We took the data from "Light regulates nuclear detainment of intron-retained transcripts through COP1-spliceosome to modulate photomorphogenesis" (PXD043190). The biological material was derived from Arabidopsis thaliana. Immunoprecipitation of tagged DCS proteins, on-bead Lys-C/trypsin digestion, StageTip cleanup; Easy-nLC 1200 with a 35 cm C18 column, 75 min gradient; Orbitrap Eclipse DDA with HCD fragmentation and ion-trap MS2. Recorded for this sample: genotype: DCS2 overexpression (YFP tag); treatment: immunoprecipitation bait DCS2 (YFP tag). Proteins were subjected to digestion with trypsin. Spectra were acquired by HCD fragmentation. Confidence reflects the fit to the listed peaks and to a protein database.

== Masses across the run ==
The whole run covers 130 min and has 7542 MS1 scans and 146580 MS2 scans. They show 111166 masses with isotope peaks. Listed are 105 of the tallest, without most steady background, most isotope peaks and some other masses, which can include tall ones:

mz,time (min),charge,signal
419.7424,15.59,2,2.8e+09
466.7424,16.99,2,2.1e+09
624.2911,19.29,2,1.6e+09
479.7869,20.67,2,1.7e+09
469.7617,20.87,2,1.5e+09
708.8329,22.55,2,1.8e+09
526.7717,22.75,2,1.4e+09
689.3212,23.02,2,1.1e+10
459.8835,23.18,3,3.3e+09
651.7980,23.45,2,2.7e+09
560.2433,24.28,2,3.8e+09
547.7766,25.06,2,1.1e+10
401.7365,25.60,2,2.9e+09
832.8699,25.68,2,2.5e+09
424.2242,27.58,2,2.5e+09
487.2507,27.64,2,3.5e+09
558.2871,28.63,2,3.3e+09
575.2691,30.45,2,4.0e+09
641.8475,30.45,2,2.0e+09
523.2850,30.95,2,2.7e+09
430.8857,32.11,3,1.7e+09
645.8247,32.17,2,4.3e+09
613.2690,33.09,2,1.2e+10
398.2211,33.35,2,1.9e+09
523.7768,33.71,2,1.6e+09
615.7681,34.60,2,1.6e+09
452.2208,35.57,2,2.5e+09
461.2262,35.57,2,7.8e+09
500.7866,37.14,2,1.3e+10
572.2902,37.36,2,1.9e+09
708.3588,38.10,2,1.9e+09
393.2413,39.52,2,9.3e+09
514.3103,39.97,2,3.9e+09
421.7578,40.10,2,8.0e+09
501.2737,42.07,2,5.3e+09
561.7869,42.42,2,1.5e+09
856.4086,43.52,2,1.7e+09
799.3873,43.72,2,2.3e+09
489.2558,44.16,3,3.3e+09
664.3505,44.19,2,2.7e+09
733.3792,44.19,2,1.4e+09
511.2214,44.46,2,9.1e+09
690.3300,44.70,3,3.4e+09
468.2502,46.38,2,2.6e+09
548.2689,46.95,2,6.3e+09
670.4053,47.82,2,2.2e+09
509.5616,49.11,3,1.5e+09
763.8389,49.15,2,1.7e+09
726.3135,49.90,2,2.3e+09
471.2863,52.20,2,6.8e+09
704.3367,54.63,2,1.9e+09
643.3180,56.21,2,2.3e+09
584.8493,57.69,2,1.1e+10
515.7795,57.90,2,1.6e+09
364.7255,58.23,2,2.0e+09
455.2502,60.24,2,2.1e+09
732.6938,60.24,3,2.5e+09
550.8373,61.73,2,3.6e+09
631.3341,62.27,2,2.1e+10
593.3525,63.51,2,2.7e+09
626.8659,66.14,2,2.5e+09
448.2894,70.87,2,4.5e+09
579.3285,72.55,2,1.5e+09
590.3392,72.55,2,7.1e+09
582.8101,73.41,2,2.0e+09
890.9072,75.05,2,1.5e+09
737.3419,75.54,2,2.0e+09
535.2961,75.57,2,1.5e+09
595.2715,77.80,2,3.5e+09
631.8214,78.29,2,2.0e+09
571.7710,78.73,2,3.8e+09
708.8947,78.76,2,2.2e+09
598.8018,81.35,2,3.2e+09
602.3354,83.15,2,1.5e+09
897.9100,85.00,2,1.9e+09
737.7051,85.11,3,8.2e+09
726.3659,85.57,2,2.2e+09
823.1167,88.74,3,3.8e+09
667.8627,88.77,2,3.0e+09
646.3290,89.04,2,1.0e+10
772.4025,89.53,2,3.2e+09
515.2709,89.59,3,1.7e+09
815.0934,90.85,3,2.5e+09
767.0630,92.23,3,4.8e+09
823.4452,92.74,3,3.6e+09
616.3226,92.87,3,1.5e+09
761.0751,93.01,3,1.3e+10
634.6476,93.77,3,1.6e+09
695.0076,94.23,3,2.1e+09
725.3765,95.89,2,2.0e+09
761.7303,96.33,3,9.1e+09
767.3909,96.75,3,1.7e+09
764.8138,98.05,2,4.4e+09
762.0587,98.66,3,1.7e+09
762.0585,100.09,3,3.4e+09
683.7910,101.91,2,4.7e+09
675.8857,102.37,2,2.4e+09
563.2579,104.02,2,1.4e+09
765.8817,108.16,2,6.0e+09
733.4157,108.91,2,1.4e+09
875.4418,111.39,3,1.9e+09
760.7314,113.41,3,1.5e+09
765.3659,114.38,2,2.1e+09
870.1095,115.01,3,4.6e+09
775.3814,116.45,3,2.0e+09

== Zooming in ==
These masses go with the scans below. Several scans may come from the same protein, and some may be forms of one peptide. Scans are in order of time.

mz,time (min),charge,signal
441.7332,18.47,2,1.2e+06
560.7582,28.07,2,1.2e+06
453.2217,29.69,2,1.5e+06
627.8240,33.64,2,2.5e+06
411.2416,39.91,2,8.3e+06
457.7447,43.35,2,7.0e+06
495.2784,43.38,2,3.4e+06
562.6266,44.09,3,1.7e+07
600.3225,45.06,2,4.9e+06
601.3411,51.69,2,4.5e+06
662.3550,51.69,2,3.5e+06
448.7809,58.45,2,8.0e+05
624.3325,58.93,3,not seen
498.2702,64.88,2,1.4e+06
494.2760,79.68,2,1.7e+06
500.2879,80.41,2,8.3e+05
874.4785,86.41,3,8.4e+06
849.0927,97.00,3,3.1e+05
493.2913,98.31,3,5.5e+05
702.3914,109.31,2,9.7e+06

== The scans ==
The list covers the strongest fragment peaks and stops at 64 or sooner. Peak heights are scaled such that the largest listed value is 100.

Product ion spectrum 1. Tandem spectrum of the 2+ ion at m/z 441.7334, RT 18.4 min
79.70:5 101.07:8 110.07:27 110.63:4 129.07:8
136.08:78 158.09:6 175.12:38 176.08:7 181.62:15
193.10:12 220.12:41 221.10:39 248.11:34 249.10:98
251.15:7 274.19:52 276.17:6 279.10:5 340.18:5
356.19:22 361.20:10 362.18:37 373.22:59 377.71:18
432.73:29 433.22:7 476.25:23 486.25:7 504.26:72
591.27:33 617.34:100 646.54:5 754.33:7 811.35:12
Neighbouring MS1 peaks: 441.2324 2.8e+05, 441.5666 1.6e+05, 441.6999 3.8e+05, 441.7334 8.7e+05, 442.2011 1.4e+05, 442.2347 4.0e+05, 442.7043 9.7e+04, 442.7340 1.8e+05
Identified fragments: y5 = 617.34, b2-17 = 249.10, y4 = 504.26, y3 = 373.22, y1 = 175.12, b3-17 = 362.18, b2-18 = 248.11, prec-18^2 = 432.73, imm H = 110.07, y3-17 = 356.19, y6^2 = 377.71, b3-18 = 361.20, a1 = 101.07, y4-18 = 486.25, prec-17^2 = 433.22, int(HL) = 251.15, y2 = 276.17, y1-17 = 158.09
Interpretation: QHLMPTR
Probability correct: 99%
Other candidates: none found

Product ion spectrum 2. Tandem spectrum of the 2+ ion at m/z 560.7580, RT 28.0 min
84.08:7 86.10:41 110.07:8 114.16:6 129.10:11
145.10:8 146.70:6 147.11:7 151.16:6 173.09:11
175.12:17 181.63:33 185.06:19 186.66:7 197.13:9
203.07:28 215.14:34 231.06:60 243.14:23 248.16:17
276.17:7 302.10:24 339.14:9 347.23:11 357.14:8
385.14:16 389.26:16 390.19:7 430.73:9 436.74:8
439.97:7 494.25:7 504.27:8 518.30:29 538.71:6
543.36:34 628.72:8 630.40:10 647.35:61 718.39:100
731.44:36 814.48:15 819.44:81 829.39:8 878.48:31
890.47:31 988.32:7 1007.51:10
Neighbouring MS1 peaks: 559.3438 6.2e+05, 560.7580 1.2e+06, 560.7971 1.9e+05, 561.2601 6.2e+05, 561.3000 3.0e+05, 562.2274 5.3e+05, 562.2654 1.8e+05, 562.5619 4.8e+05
Identified fragments: y6 = 718.39, y7 = 819.44, y5 = 647.35, b2 = 231.06, imm L/I = 86.10, int(IT) = 215.14, y8 = 890.47, y4 = 518.30, a2 = 203.07, b3 = 302.10, y1 = 175.12, b4-18 = 385.14, y3 = 389.26, int(AT) = 173.09, int(IT-18) = 197.13, y8-18^2 = 436.74, int(AT-28) = 145.10, y9-18^2 = 494.25, y2 = 276.17
Interpretation: DDATAEEITR
Probability correct: 99%
Other candidates: none found
Likely interfering peptide: IEM(ox)TSPVVTK/2 at m/z 560.80, with y1 = 147.11, b2 = 243.14, y2 = 248.16, y3 = 347.23, y5 = 543.36, y6 = 630.40, y7 = 731.44, y8 = 878.48

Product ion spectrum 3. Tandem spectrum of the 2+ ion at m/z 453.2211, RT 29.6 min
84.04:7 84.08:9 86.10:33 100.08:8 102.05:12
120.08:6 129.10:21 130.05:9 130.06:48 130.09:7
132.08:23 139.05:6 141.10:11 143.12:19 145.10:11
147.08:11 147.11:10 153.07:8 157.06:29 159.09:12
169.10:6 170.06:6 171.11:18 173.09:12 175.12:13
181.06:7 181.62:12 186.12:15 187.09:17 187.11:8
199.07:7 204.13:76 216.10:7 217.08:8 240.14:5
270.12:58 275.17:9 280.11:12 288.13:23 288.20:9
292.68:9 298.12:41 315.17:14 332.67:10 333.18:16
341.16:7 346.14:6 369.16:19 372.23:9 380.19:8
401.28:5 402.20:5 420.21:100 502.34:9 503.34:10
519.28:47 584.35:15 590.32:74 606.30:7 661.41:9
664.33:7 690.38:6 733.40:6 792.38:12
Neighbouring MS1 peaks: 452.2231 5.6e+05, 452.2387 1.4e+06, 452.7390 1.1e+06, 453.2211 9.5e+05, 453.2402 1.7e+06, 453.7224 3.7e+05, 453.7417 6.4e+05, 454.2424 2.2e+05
Identified fragments: y4 = 420.21, y2 = 204.13, y6 = 590.32, y5 = 519.28, b2-18 = 298.12, a2 = 288.13, y1-18 = 129.10, int(AV-28) = 143.12, b3-18 = 369.16, int(AV) = 171.11, y3 = 333.18, y2-18 = 186.12, y3-18 = 315.17, a1 = 102.05, imm W = 159.09, y1 = 147.11, imm K-17 = 84.08, y2-17 = 187.11, y7-17^2 = 380.19, int(SE) = 217.08, y1-17 = 130.09, int(SE-18) = 199.07, imm E-18 = 84.04, y4-18 = 402.20
Interpretation: EWAVSEGK
Probability correct: 99%
Other candidates: none found

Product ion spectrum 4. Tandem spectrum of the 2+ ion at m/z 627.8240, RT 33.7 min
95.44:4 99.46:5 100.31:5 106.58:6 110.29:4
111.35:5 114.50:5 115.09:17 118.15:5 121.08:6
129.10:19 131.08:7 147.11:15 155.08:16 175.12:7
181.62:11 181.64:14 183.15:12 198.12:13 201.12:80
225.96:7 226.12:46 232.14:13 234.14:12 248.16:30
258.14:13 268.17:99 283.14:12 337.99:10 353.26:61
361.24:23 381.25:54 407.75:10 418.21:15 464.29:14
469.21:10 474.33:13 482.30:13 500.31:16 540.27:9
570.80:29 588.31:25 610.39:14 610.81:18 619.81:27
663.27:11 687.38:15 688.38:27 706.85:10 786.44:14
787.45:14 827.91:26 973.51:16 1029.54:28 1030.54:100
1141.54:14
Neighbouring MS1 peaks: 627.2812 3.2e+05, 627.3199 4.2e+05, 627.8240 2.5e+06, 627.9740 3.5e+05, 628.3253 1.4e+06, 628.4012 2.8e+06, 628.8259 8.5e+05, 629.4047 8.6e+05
Identified fragments: b2 = 226.12, y11 = 1029.54, y6 = 588.31, y7 = 687.38, y4 = 418.21, a2 = 198.12, y2 = 232.14, b3 = 283.14, b5 = 469.21, y1 = 175.12
Interpretation: PQGGEVVAVGEGR
Probability correct: 99%
Other candidates: none found

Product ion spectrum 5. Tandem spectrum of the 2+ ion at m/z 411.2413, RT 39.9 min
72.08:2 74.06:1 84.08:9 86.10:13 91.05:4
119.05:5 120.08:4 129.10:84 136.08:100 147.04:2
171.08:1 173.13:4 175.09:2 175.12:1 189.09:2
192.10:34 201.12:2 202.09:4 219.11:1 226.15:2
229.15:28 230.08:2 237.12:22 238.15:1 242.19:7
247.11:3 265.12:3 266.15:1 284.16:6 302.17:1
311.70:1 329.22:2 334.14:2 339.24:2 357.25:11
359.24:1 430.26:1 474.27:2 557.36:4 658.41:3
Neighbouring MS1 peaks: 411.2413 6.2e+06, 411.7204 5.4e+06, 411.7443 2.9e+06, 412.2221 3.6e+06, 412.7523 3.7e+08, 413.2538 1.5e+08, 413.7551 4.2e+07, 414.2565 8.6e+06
Identified fragments: imm Y = 136.08, y2 = 229.15, a2 = 237.12, imm L/I = 86.10, y3 = 357.25, imm K-17 = 84.08, int(IK) = 242.19, int(TSI-18) = 284.16, int(SI-28) = 173.13, y5 = 557.36, b2 = 265.12, b2-18 = 247.11, y6 = 658.41, int(TS) = 189.09, int(KP) = 226.15, int(SIK) = 329.22, y3-18 = 339.24, int(SI) = 201.12, b3-18 = 334.14, imm T = 74.06, int(TS-18) = 171.08, int(TSI) = 302.17, int(TSIK) = 430.26
Interpretation: YTSIKPL
Probability correct: 90%
Other candidates: none found

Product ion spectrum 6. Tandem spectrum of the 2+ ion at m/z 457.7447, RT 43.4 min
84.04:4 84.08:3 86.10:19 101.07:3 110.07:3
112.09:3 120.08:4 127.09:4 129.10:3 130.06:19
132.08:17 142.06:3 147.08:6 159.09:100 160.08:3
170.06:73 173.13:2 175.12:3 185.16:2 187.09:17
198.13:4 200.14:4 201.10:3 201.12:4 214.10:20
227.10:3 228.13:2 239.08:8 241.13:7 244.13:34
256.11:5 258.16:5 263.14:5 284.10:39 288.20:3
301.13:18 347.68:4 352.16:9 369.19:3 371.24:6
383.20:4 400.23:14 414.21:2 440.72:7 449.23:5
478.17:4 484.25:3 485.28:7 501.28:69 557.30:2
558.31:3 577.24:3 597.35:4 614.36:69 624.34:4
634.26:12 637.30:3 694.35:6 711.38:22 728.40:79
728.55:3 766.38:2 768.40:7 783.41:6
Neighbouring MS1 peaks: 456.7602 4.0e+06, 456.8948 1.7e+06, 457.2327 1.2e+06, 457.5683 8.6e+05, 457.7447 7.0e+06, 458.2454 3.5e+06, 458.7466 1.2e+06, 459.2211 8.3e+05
Identified fragments: imm W = 159.09, y6 = 728.40, y5 = 614.36, y4 = 501.28, b2-17 = 284.10, y2 = 244.13, y6-17 = 711.38, imm L/I = 86.10, b2 = 301.13, y3 = 400.23, int(NITR) = 485.28, int(ITR) = 371.24, y1 = 147.08, prec-17^2 = 449.23, int(TR) = 258.16, int(NI-28) = 200.14, y3-17 = 383.20, imm Q-17 = 84.04, y4-17 = 484.25, imm R-17 = 112.09, imm Q = 101.07, y2-17 = 227.10, int(NI) = 228.13, b3 = 414.21
Interpretation: WNITRPQ
Probability correct: 99%
Other candidates: none found

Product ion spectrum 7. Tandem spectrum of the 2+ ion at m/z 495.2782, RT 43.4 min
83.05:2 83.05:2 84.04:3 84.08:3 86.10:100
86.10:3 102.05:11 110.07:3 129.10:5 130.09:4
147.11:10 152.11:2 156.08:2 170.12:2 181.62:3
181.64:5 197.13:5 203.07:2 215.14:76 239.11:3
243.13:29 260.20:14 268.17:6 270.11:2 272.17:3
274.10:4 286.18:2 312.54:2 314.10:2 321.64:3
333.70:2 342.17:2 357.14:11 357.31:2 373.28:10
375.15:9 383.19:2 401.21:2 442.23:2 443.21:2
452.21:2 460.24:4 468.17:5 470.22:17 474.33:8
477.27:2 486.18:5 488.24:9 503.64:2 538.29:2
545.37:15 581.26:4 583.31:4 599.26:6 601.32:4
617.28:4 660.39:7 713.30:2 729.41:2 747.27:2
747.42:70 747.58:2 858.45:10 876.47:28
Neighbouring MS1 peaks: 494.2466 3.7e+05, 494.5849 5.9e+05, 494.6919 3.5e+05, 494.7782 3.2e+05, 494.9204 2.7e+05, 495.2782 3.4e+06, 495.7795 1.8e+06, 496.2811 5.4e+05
Identified fragments: imm L/I = 86.10, a2 = 215.14, y7 = 747.42, b2 = 243.13, y8 = 876.47, y5 = 545.37, y2 = 260.20, imm E = 102.05, y1 = 147.11, y3 = 373.28, y8-18 = 858.45, int(SDAT) = 375.15, y4 = 474.33, y6 = 660.39, b6-18 = 599.26, int(ATL-18) = 268.17, y1-18 = 129.10, y1-17 = 130.09, int(SDA) = 274.10, b6 = 617.28, imm E-18 = 84.04, imm K-17 = 84.08, y7-18 = 729.41, int(ATL) = 286.18, int(DATL) = 401.21, int(SD) = 203.07
Interpretation: LESDATLLK
Probability correct: 99%
Other candidates: none found

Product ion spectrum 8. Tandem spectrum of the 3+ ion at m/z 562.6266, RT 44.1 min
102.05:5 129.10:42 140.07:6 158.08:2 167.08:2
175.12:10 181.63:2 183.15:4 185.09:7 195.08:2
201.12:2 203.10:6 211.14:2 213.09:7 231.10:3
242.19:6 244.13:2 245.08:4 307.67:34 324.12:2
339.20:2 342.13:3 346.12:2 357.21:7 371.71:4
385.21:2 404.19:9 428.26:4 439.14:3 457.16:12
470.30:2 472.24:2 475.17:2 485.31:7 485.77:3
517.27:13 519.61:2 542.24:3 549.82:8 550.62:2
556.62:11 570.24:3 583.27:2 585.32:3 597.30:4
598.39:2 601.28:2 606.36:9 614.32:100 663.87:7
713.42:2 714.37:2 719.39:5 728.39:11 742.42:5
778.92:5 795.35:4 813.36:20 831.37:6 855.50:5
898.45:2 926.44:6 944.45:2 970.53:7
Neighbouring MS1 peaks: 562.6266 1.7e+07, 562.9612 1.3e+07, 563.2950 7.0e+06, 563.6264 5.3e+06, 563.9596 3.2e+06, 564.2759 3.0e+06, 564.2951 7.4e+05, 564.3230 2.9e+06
Identified fragments: y5 = 614.32, y5^2 = 307.67, b7-18 = 813.36, y4 = 517.27, b4-18 = 457.16, prec-18^3 = 556.62, y12^2 = 728.39, y1 = 175.12, y10^2 = 606.36, y3 = 404.19, y9^2 = 549.82, y11^2 = 663.87, int(KDLK) = 485.31, b2-18 = 213.09, y8 = 970.53, int(DIK) = 357.21, b7 = 831.37, b8-18 = 926.44, a2 = 203.10, int(IK) = 242.19, y6 = 742.42, y7 = 855.50, a1 = 102.05, y13^2 = 778.92, y12-18^2 = 719.39, int(ED) = 245.08, y7^2 = 428.26, y5-17 = 597.30, int(PL-28) = 183.15, y6^2 = 371.71, b3-18 = 342.13, b2 = 231.10, y8^2 = 485.77, b5-18 = 570.24, int(DIKD) = 472.24, y13^3 = 519.61, b4 = 475.17, int(TED) = 346.12, b8 = 944.45, int(IKDL) = 470.30, int(PL) = 211.14, int(KD) = 244.13
Interpretation: ETEDIKDLKPLNDR
Probability correct: 99%
Other candidates: none found

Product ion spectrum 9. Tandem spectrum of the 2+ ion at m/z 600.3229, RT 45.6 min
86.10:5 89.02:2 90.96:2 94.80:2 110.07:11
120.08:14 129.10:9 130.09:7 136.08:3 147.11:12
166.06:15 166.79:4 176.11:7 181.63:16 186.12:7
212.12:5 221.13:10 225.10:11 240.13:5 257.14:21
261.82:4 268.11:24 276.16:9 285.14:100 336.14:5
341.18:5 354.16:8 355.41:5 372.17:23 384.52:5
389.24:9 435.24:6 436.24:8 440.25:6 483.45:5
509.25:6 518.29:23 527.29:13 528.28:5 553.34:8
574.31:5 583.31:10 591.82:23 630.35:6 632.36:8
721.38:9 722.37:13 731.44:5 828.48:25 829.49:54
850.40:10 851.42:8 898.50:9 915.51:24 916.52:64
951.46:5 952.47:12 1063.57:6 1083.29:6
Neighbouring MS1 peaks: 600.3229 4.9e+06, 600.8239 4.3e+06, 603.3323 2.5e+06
Identified fragments: b2 = 285.14, y8 = 828.48, y9 = 915.51, b3 = 372.17, a2 = 257.14, imm F = 120.08, y1 = 147.11, imm H = 110.07, int(HS) = 225.10, y1-18 = 129.10, y2 = 276.16, y3 = 389.24, b3-18 = 354.16, y6 = 632.36, y1-17 = 130.09, y7 = 731.44, imm L/I = 86.10, int(PVSG) = 341.18
Interpretation: FHSPVSGVIEK
Probability correct: 99%
Other candidates: none found

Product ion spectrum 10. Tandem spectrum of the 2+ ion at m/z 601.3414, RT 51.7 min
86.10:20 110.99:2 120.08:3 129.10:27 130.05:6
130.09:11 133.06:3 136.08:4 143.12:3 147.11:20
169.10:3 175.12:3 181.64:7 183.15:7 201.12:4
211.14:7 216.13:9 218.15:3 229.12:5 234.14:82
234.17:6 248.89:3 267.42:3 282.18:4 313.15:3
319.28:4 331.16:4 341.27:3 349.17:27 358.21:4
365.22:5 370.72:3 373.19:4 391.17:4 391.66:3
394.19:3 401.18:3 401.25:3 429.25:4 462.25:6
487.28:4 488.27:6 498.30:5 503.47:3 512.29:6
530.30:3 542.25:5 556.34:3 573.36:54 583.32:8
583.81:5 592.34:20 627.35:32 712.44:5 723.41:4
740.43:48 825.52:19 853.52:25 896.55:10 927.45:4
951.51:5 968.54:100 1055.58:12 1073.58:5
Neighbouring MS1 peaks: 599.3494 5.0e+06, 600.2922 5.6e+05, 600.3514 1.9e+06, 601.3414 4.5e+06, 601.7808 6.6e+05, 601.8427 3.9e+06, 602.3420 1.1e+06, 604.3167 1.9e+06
Identified fragments: b8 = 968.54, y2 = 234.14, b6 = 740.43, b5 = 627.35, y3 = 349.17, y1-18 = 129.10, b7 = 853.52, imm L/I = 86.10, prec-18^2 = 592.34, y1 = 147.11, a7 = 825.52, b9 = 1055.58, y1-17 = 130.09, y2-18 = 216.13, y4 = 462.25, a6 = 712.44, int(VE) = 229.12, b4 = 498.30, b8-17 = 951.51, b6-17 = 723.41, y3-18 = 331.16, int(VE-28) = 201.12, b6^2 = 370.72, a3 = 341.27
Interpretation: RLVEELIDSK
Probability correct: 99%
Other candidates: none found

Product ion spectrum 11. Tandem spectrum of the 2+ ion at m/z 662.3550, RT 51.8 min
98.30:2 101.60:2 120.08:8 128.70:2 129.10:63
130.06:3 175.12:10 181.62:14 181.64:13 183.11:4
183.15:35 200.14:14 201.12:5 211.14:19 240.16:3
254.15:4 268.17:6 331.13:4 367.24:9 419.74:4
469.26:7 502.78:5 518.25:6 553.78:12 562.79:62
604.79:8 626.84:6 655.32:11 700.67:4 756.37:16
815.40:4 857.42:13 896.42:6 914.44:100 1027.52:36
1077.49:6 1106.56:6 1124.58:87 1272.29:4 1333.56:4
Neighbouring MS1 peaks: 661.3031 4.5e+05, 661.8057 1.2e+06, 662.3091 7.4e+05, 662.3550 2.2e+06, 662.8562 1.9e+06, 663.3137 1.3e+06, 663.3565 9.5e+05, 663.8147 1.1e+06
Identified fragments: y8 = 914.44, y10 = 1124.58, y10^2 = 562.79, y9 = 1027.52, int(PL-28) = 183.15, int(PL) = 211.14, y6 = 756.37, b2 = 200.14, y7 = 857.42, y10-18^2 = 553.78, y5 = 655.32, y1 = 175.12, imm F = 120.08, y3 = 469.26, y11^2 = 626.84, y10-18 = 1106.56, int(PLG) = 268.17, y8-18 = 896.42, b2-17 = 183.11
Interpretation: AKPLGTTGEFFR
Probability correct: 99%
Other candidates: none found

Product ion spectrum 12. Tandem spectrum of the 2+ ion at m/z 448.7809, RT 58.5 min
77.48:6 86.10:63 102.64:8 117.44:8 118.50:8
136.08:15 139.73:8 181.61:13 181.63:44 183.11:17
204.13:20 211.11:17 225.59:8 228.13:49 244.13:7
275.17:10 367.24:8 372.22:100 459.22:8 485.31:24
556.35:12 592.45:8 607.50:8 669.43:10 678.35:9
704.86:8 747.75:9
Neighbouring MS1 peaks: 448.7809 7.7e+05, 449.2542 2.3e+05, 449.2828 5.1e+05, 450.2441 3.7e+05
Identified fragments: y4 = 372.22, imm L/I = 86.10, b2 = 228.13, y5 = 485.31, y2 = 204.13, b2-17 = 211.11, y6 = 556.35, y3 = 275.17, y7 = 669.43
Interpretation: LNLAIPAGK
Probability correct: 99%
Other candidates: none found

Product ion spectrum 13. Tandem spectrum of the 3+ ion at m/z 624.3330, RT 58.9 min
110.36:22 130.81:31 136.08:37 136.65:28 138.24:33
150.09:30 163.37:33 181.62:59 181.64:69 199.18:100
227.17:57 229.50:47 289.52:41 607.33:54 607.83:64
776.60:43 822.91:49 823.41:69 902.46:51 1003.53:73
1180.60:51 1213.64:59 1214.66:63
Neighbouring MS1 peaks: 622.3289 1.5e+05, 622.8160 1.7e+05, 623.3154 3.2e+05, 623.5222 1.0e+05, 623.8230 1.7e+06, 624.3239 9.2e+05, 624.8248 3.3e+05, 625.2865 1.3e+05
Identified fragments: a2 = 199.18, y9 = 1003.53, y15^2 13C = 823.41, y11^2 13C = 607.83, y11 = 1213.64, b2 = 227.17, y11^2 = 607.33, y8 = 902.46, y15^2 = 822.91
Interpretation: LLSETNPLTGDQGEIRK
Probability correct: 90%
Other candidates: none found

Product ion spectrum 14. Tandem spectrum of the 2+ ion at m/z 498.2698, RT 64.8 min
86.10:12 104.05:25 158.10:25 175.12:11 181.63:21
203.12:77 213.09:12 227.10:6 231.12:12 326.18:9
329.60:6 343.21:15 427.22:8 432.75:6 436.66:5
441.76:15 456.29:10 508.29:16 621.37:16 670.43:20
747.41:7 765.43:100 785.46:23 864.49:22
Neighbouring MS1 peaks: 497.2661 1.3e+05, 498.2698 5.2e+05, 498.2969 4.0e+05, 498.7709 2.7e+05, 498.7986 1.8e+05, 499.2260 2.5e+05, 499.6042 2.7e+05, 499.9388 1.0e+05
Identified fragments: y7 = 765.43, a2 = 203.12, imm M = 104.05, y8 = 864.49, y4 = 508.29, y5 = 621.37, imm L/I = 86.10, b2 = 231.12, y1 = 175.12, y7-18 = 747.41, y8^2 = 432.75
Interpretation: MVGSISFVR
Probability correct: 99%
Other candidates: none found

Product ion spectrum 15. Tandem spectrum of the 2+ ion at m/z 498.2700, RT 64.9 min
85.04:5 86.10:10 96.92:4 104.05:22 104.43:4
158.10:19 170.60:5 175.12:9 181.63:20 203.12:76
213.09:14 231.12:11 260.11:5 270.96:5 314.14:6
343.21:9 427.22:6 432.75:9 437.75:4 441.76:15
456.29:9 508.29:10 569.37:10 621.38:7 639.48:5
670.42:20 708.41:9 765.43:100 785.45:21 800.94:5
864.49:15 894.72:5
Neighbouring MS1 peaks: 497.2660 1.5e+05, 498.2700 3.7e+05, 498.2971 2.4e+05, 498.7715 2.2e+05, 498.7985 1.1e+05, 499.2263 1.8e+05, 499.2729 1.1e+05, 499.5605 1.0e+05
Same precursor as scan 14 and at about the same time. Shared peaks include that scan's b2, y1, y4, y5, y7, y8 and y8^2.
Identified fragments: y7 = 765.43, a2 = 203.12, imm M = 104.05, y8 = 864.49, b2 = 231.12, imm L/I = 86.10, y4 = 508.29, y8^2 = 432.75, y1 = 175.12, y6 = 708.41, y5 = 621.38
Interpretation: MVGSISFVR
Probability correct: 99%
Other candidates: none found

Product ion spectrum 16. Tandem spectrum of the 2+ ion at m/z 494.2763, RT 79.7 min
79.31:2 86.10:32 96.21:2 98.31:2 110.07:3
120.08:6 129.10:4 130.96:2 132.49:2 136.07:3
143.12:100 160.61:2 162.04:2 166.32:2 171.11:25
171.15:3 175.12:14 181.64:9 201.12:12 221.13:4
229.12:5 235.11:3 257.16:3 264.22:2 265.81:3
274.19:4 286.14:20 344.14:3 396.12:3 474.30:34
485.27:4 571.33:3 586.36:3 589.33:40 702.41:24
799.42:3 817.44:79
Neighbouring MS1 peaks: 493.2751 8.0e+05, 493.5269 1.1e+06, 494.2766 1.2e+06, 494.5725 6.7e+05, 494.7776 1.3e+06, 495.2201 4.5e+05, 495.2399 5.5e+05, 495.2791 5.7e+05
Identified fragments: a2 = 143.12, y7 = 817.44, y5 = 589.33, y4 = 474.30, imm L/I = 86.10, b2 = 171.11, y6 = 702.41, b3 = 286.14, y1 = 175.12, int(SI) = 201.12, int(ID) = 229.12, prec-18^2 = 485.27, y2 = 274.19, y2-17 = 257.16, int(DLD) = 344.14
Interpretation: GIDLDSIVR
Probability correct: 99%
Other candidates: none found

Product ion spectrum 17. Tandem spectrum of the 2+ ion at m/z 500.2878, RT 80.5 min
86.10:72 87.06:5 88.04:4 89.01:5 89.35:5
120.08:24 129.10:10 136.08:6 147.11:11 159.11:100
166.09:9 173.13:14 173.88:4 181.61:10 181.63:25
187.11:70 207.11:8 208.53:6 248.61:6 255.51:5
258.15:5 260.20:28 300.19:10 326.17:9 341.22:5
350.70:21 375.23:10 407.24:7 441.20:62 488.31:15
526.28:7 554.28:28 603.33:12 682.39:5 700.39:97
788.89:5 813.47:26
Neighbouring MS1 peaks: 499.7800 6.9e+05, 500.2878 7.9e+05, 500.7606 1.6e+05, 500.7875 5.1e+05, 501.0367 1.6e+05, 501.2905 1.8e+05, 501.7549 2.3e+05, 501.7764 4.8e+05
Identified fragments: a2 = 159.11, y6 = 700.39, imm L/I = 86.10, b2 = 187.11, int(PDLD) = 441.20, y2 = 260.20, int(PDLDI) = 554.28, y7 = 813.47, y6^2 = 350.70, y4 = 488.31, y5 = 603.33, y1 = 147.11, y1-18 = 129.10, y3 = 375.23, b3 = 300.19, int(LPD) = 326.17, y7^2 = 407.24, imm D = 88.04
Interpretation: SVLPDLDIK
Probability correct: 99%
Other candidates: none found

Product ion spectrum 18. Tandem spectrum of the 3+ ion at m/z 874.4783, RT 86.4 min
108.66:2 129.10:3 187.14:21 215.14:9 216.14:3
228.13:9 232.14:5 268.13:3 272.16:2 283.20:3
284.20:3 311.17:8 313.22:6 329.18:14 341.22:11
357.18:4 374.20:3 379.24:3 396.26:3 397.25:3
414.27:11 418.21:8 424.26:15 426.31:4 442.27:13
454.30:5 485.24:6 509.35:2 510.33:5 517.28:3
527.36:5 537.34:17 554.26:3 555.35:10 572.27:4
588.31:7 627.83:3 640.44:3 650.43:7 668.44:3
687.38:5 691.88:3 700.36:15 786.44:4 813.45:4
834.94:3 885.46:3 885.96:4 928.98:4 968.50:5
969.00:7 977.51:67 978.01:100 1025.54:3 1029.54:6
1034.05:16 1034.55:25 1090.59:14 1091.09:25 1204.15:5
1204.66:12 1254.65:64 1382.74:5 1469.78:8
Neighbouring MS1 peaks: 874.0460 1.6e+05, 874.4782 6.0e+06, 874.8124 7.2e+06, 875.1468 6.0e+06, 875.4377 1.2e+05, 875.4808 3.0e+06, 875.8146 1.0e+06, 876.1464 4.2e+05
Relative to scan 4, the neutral mass is about 1366.78 Da heavier. Recurring here: scan 4's y2, y4, y6, y7 and y11.
Identified fragments: y20^2 13C = 978.01, y20^2 = 977.51, y13 = 1254.65, y21^2 13C = 1034.55, y22^2 13C = 1091.09, a2 = 187.14, b6-18 = 537.34, y21^2 = 1034.05, b5-18 = 424.26, y22^2 = 1090.59, b4 = 329.18, b5 = 442.27, y25^2 13C = 1204.66, a5 = 414.27, int(LGGI) = 341.22, b6 = 555.35, int(LGG) = 228.13, b2 = 215.14, y4 = 418.21, y15 = 1469.78, b4-18 = 311.17, b7-18 = 650.43, y6 = 588.31, y20-17^2 = 969.00, y11 = 1029.54, int(PSTAQ) = 485.24, y14 = 1382.74, a6 = 527.36, y2 = 232.14, y20-18^2 = 968.50, y25^2 = 1204.15, y7 = 687.38, int(PSTAQS) = 572.27, y19^2 = 928.98, y18^2 13C = 885.96, y8 = 786.44, int(PSTA) = 357.18, y13^2 = 627.83, int(GIL) = 284.20, y17^2 = 834.94, y18^2 = 885.46, b7 = 668.44, a7 = 640.44, y5 = 517.28, y14^2 = 691.88, int(SK) = 216.14, b3 = 272.16
Interpretation: TLGGILLPSTAQSKPQGGEVVAVGEGR
Probability correct: 99%
Other candidates: none found

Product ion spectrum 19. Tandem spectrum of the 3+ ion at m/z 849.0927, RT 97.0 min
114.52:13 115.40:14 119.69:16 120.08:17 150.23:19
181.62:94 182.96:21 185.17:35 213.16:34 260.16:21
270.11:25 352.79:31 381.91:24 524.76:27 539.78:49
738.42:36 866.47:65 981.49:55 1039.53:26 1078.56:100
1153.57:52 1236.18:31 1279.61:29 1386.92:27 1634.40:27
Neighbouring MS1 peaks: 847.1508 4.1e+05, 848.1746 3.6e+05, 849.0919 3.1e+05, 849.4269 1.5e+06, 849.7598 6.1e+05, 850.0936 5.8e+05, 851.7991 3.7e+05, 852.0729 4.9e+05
Identified fragments: y10 = 1078.56, y8 = 866.47, y9 = 981.49, b10 = 1153.57, y10^2 = 539.78, y6 = 738.42, a2 = 185.17, b2 = 213.16, y12 = 1279.61, imm F = 120.08
Interpretation: IVEFGNHENLISNPDGAYSSLLR
Probability correct: 90%
Other candidates: none found

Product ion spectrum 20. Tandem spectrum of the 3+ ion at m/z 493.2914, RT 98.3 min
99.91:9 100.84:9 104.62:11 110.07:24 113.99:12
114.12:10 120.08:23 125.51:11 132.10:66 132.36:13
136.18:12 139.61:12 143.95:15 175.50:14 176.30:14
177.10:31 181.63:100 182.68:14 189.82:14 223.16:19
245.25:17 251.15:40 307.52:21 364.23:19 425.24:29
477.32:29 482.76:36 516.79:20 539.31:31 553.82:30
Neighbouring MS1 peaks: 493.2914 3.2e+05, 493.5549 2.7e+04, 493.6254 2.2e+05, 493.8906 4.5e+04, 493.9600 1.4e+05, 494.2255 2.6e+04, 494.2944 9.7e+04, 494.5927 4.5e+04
Identified fragments: y1 = 132.10, b2 = 251.15, b8^2 = 482.76, b9^2 = 539.31, b4 = 477.32, b7^2 = 425.24, imm H = 110.07, a2 = 223.16, b3 = 364.23
Interpretation: HLILKEDDIVGIL
Probability correct: 99%
Other candidates: none found

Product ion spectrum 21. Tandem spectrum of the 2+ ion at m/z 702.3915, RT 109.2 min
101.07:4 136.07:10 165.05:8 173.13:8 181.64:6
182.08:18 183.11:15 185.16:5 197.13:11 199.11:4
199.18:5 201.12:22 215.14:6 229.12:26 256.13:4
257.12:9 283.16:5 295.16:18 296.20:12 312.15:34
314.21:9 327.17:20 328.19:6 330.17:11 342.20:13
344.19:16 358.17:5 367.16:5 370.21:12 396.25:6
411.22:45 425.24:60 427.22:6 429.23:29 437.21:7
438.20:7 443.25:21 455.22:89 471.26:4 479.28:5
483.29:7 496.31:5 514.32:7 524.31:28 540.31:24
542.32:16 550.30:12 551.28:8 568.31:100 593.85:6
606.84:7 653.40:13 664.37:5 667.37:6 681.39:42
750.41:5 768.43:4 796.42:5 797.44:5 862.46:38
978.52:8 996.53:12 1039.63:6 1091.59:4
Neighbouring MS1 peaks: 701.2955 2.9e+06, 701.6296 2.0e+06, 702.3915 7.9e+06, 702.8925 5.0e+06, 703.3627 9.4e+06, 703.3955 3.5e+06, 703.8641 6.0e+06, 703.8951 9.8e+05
Identified fragments: int(PTGAQI) = 568.31, int(PTGAQ) = 455.22, b4-18 = 425.24, y8 = 862.46, int(DIT-18) = 312.15, int(DITV) = 429.23, b5-18 = 524.31, b2 = 229.12, a2 = 201.12, b4 = 443.25, int(PTGA) = 327.17, y2 = 295.16, y1 = 182.08, b5 = 542.32, b3 = 342.20, b10 = 996.53, int(GAQI) = 370.21, int(DIT) = 330.17, imm Y = 136.07, int(GAQ) = 257.12, a3 = 314.21, b10-18 = 978.52, a5 = 514.32, y6 = 664.37, int(TGAQ) = 358.17, b8 = 797.44, int(PTG) = 256.13, b11-18 = 1091.59, imm Q = 101.07
Interpretation: IDITVPTGAQIIY
Probability correct: 99%
Other candidates: none found

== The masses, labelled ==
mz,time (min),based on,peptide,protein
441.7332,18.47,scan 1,QHLMPTR,RPL27B (or a close relative)
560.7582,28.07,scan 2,DDATAEEITR,PSD2
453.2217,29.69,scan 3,EWAVSEGK,LSF2
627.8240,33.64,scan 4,PQGGEVVAVGEGR,CPN20
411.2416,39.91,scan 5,YTSIKPL,CPN20
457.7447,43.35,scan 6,WNITRPQ,SEC24B (or a close relative)
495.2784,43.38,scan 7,LESDATLLK,PSD2
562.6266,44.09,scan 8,ETEDIKDLKPLNDR,CPN20
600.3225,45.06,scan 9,FHSPVSGVIEK,PSD2
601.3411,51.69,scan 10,RLVEELIDSK,PSD2 (or a close relative)
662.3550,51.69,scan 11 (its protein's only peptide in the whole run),AKPLGTTGEFFR,At2g02510 (or a close relative) (rests on one peptide)
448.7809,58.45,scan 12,LNLAIPAGK,PSD2
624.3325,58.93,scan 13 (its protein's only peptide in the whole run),LLSETNPLTGDQGEIRK,PER21 (rests on one peptide)
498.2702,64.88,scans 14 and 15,MVGSISFVR,PSD2
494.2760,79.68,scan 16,GIDLDSIVR,LSF2
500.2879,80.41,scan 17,SVLPDLDIK,indole-3-glycerol-phosphate synthase (A0A7G2FGM4)
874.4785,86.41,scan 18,TLGGILLPSTAQSKPQGGEVVAVGEGR,CPN20
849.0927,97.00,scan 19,IVEFGNHENLISNPDGAYSSLLR,PSD2
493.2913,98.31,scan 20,HLILKEDDIVGIL,CPN20
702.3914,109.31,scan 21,IDITVPTGAQIIY,CPN20

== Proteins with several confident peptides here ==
- Scans 2, 7, 9, 10, 12, 14, 15 and 19: 7 peptides of Phosphatidylserine decarboxylase proenzyme 2 (PSD2, A0A7G2F3P2). These scans cover residues 382-390, 462-471, 575-597, 775-783, 1547-1556, 1712-1722 and 1773-1781 of its 2192 residues. 1 of the peptides could also come from a close relative.
- Scans 3 and 16: 2 peptides of Phosphoglucan phosphatase LSF2, chloroplastic (LSF2, Q9SRK5). These scans cover residues 137-145 and 179-186 of its 282 residues.
- Scans 4, 5, 8, 18, 20 and 21: 6 peptides of 20 kDa chaperonin, chloroplastic (CPN20, O65282). These scans cover residues 59-65, 80-106, 113-125 and 140-166 of its 253 residues.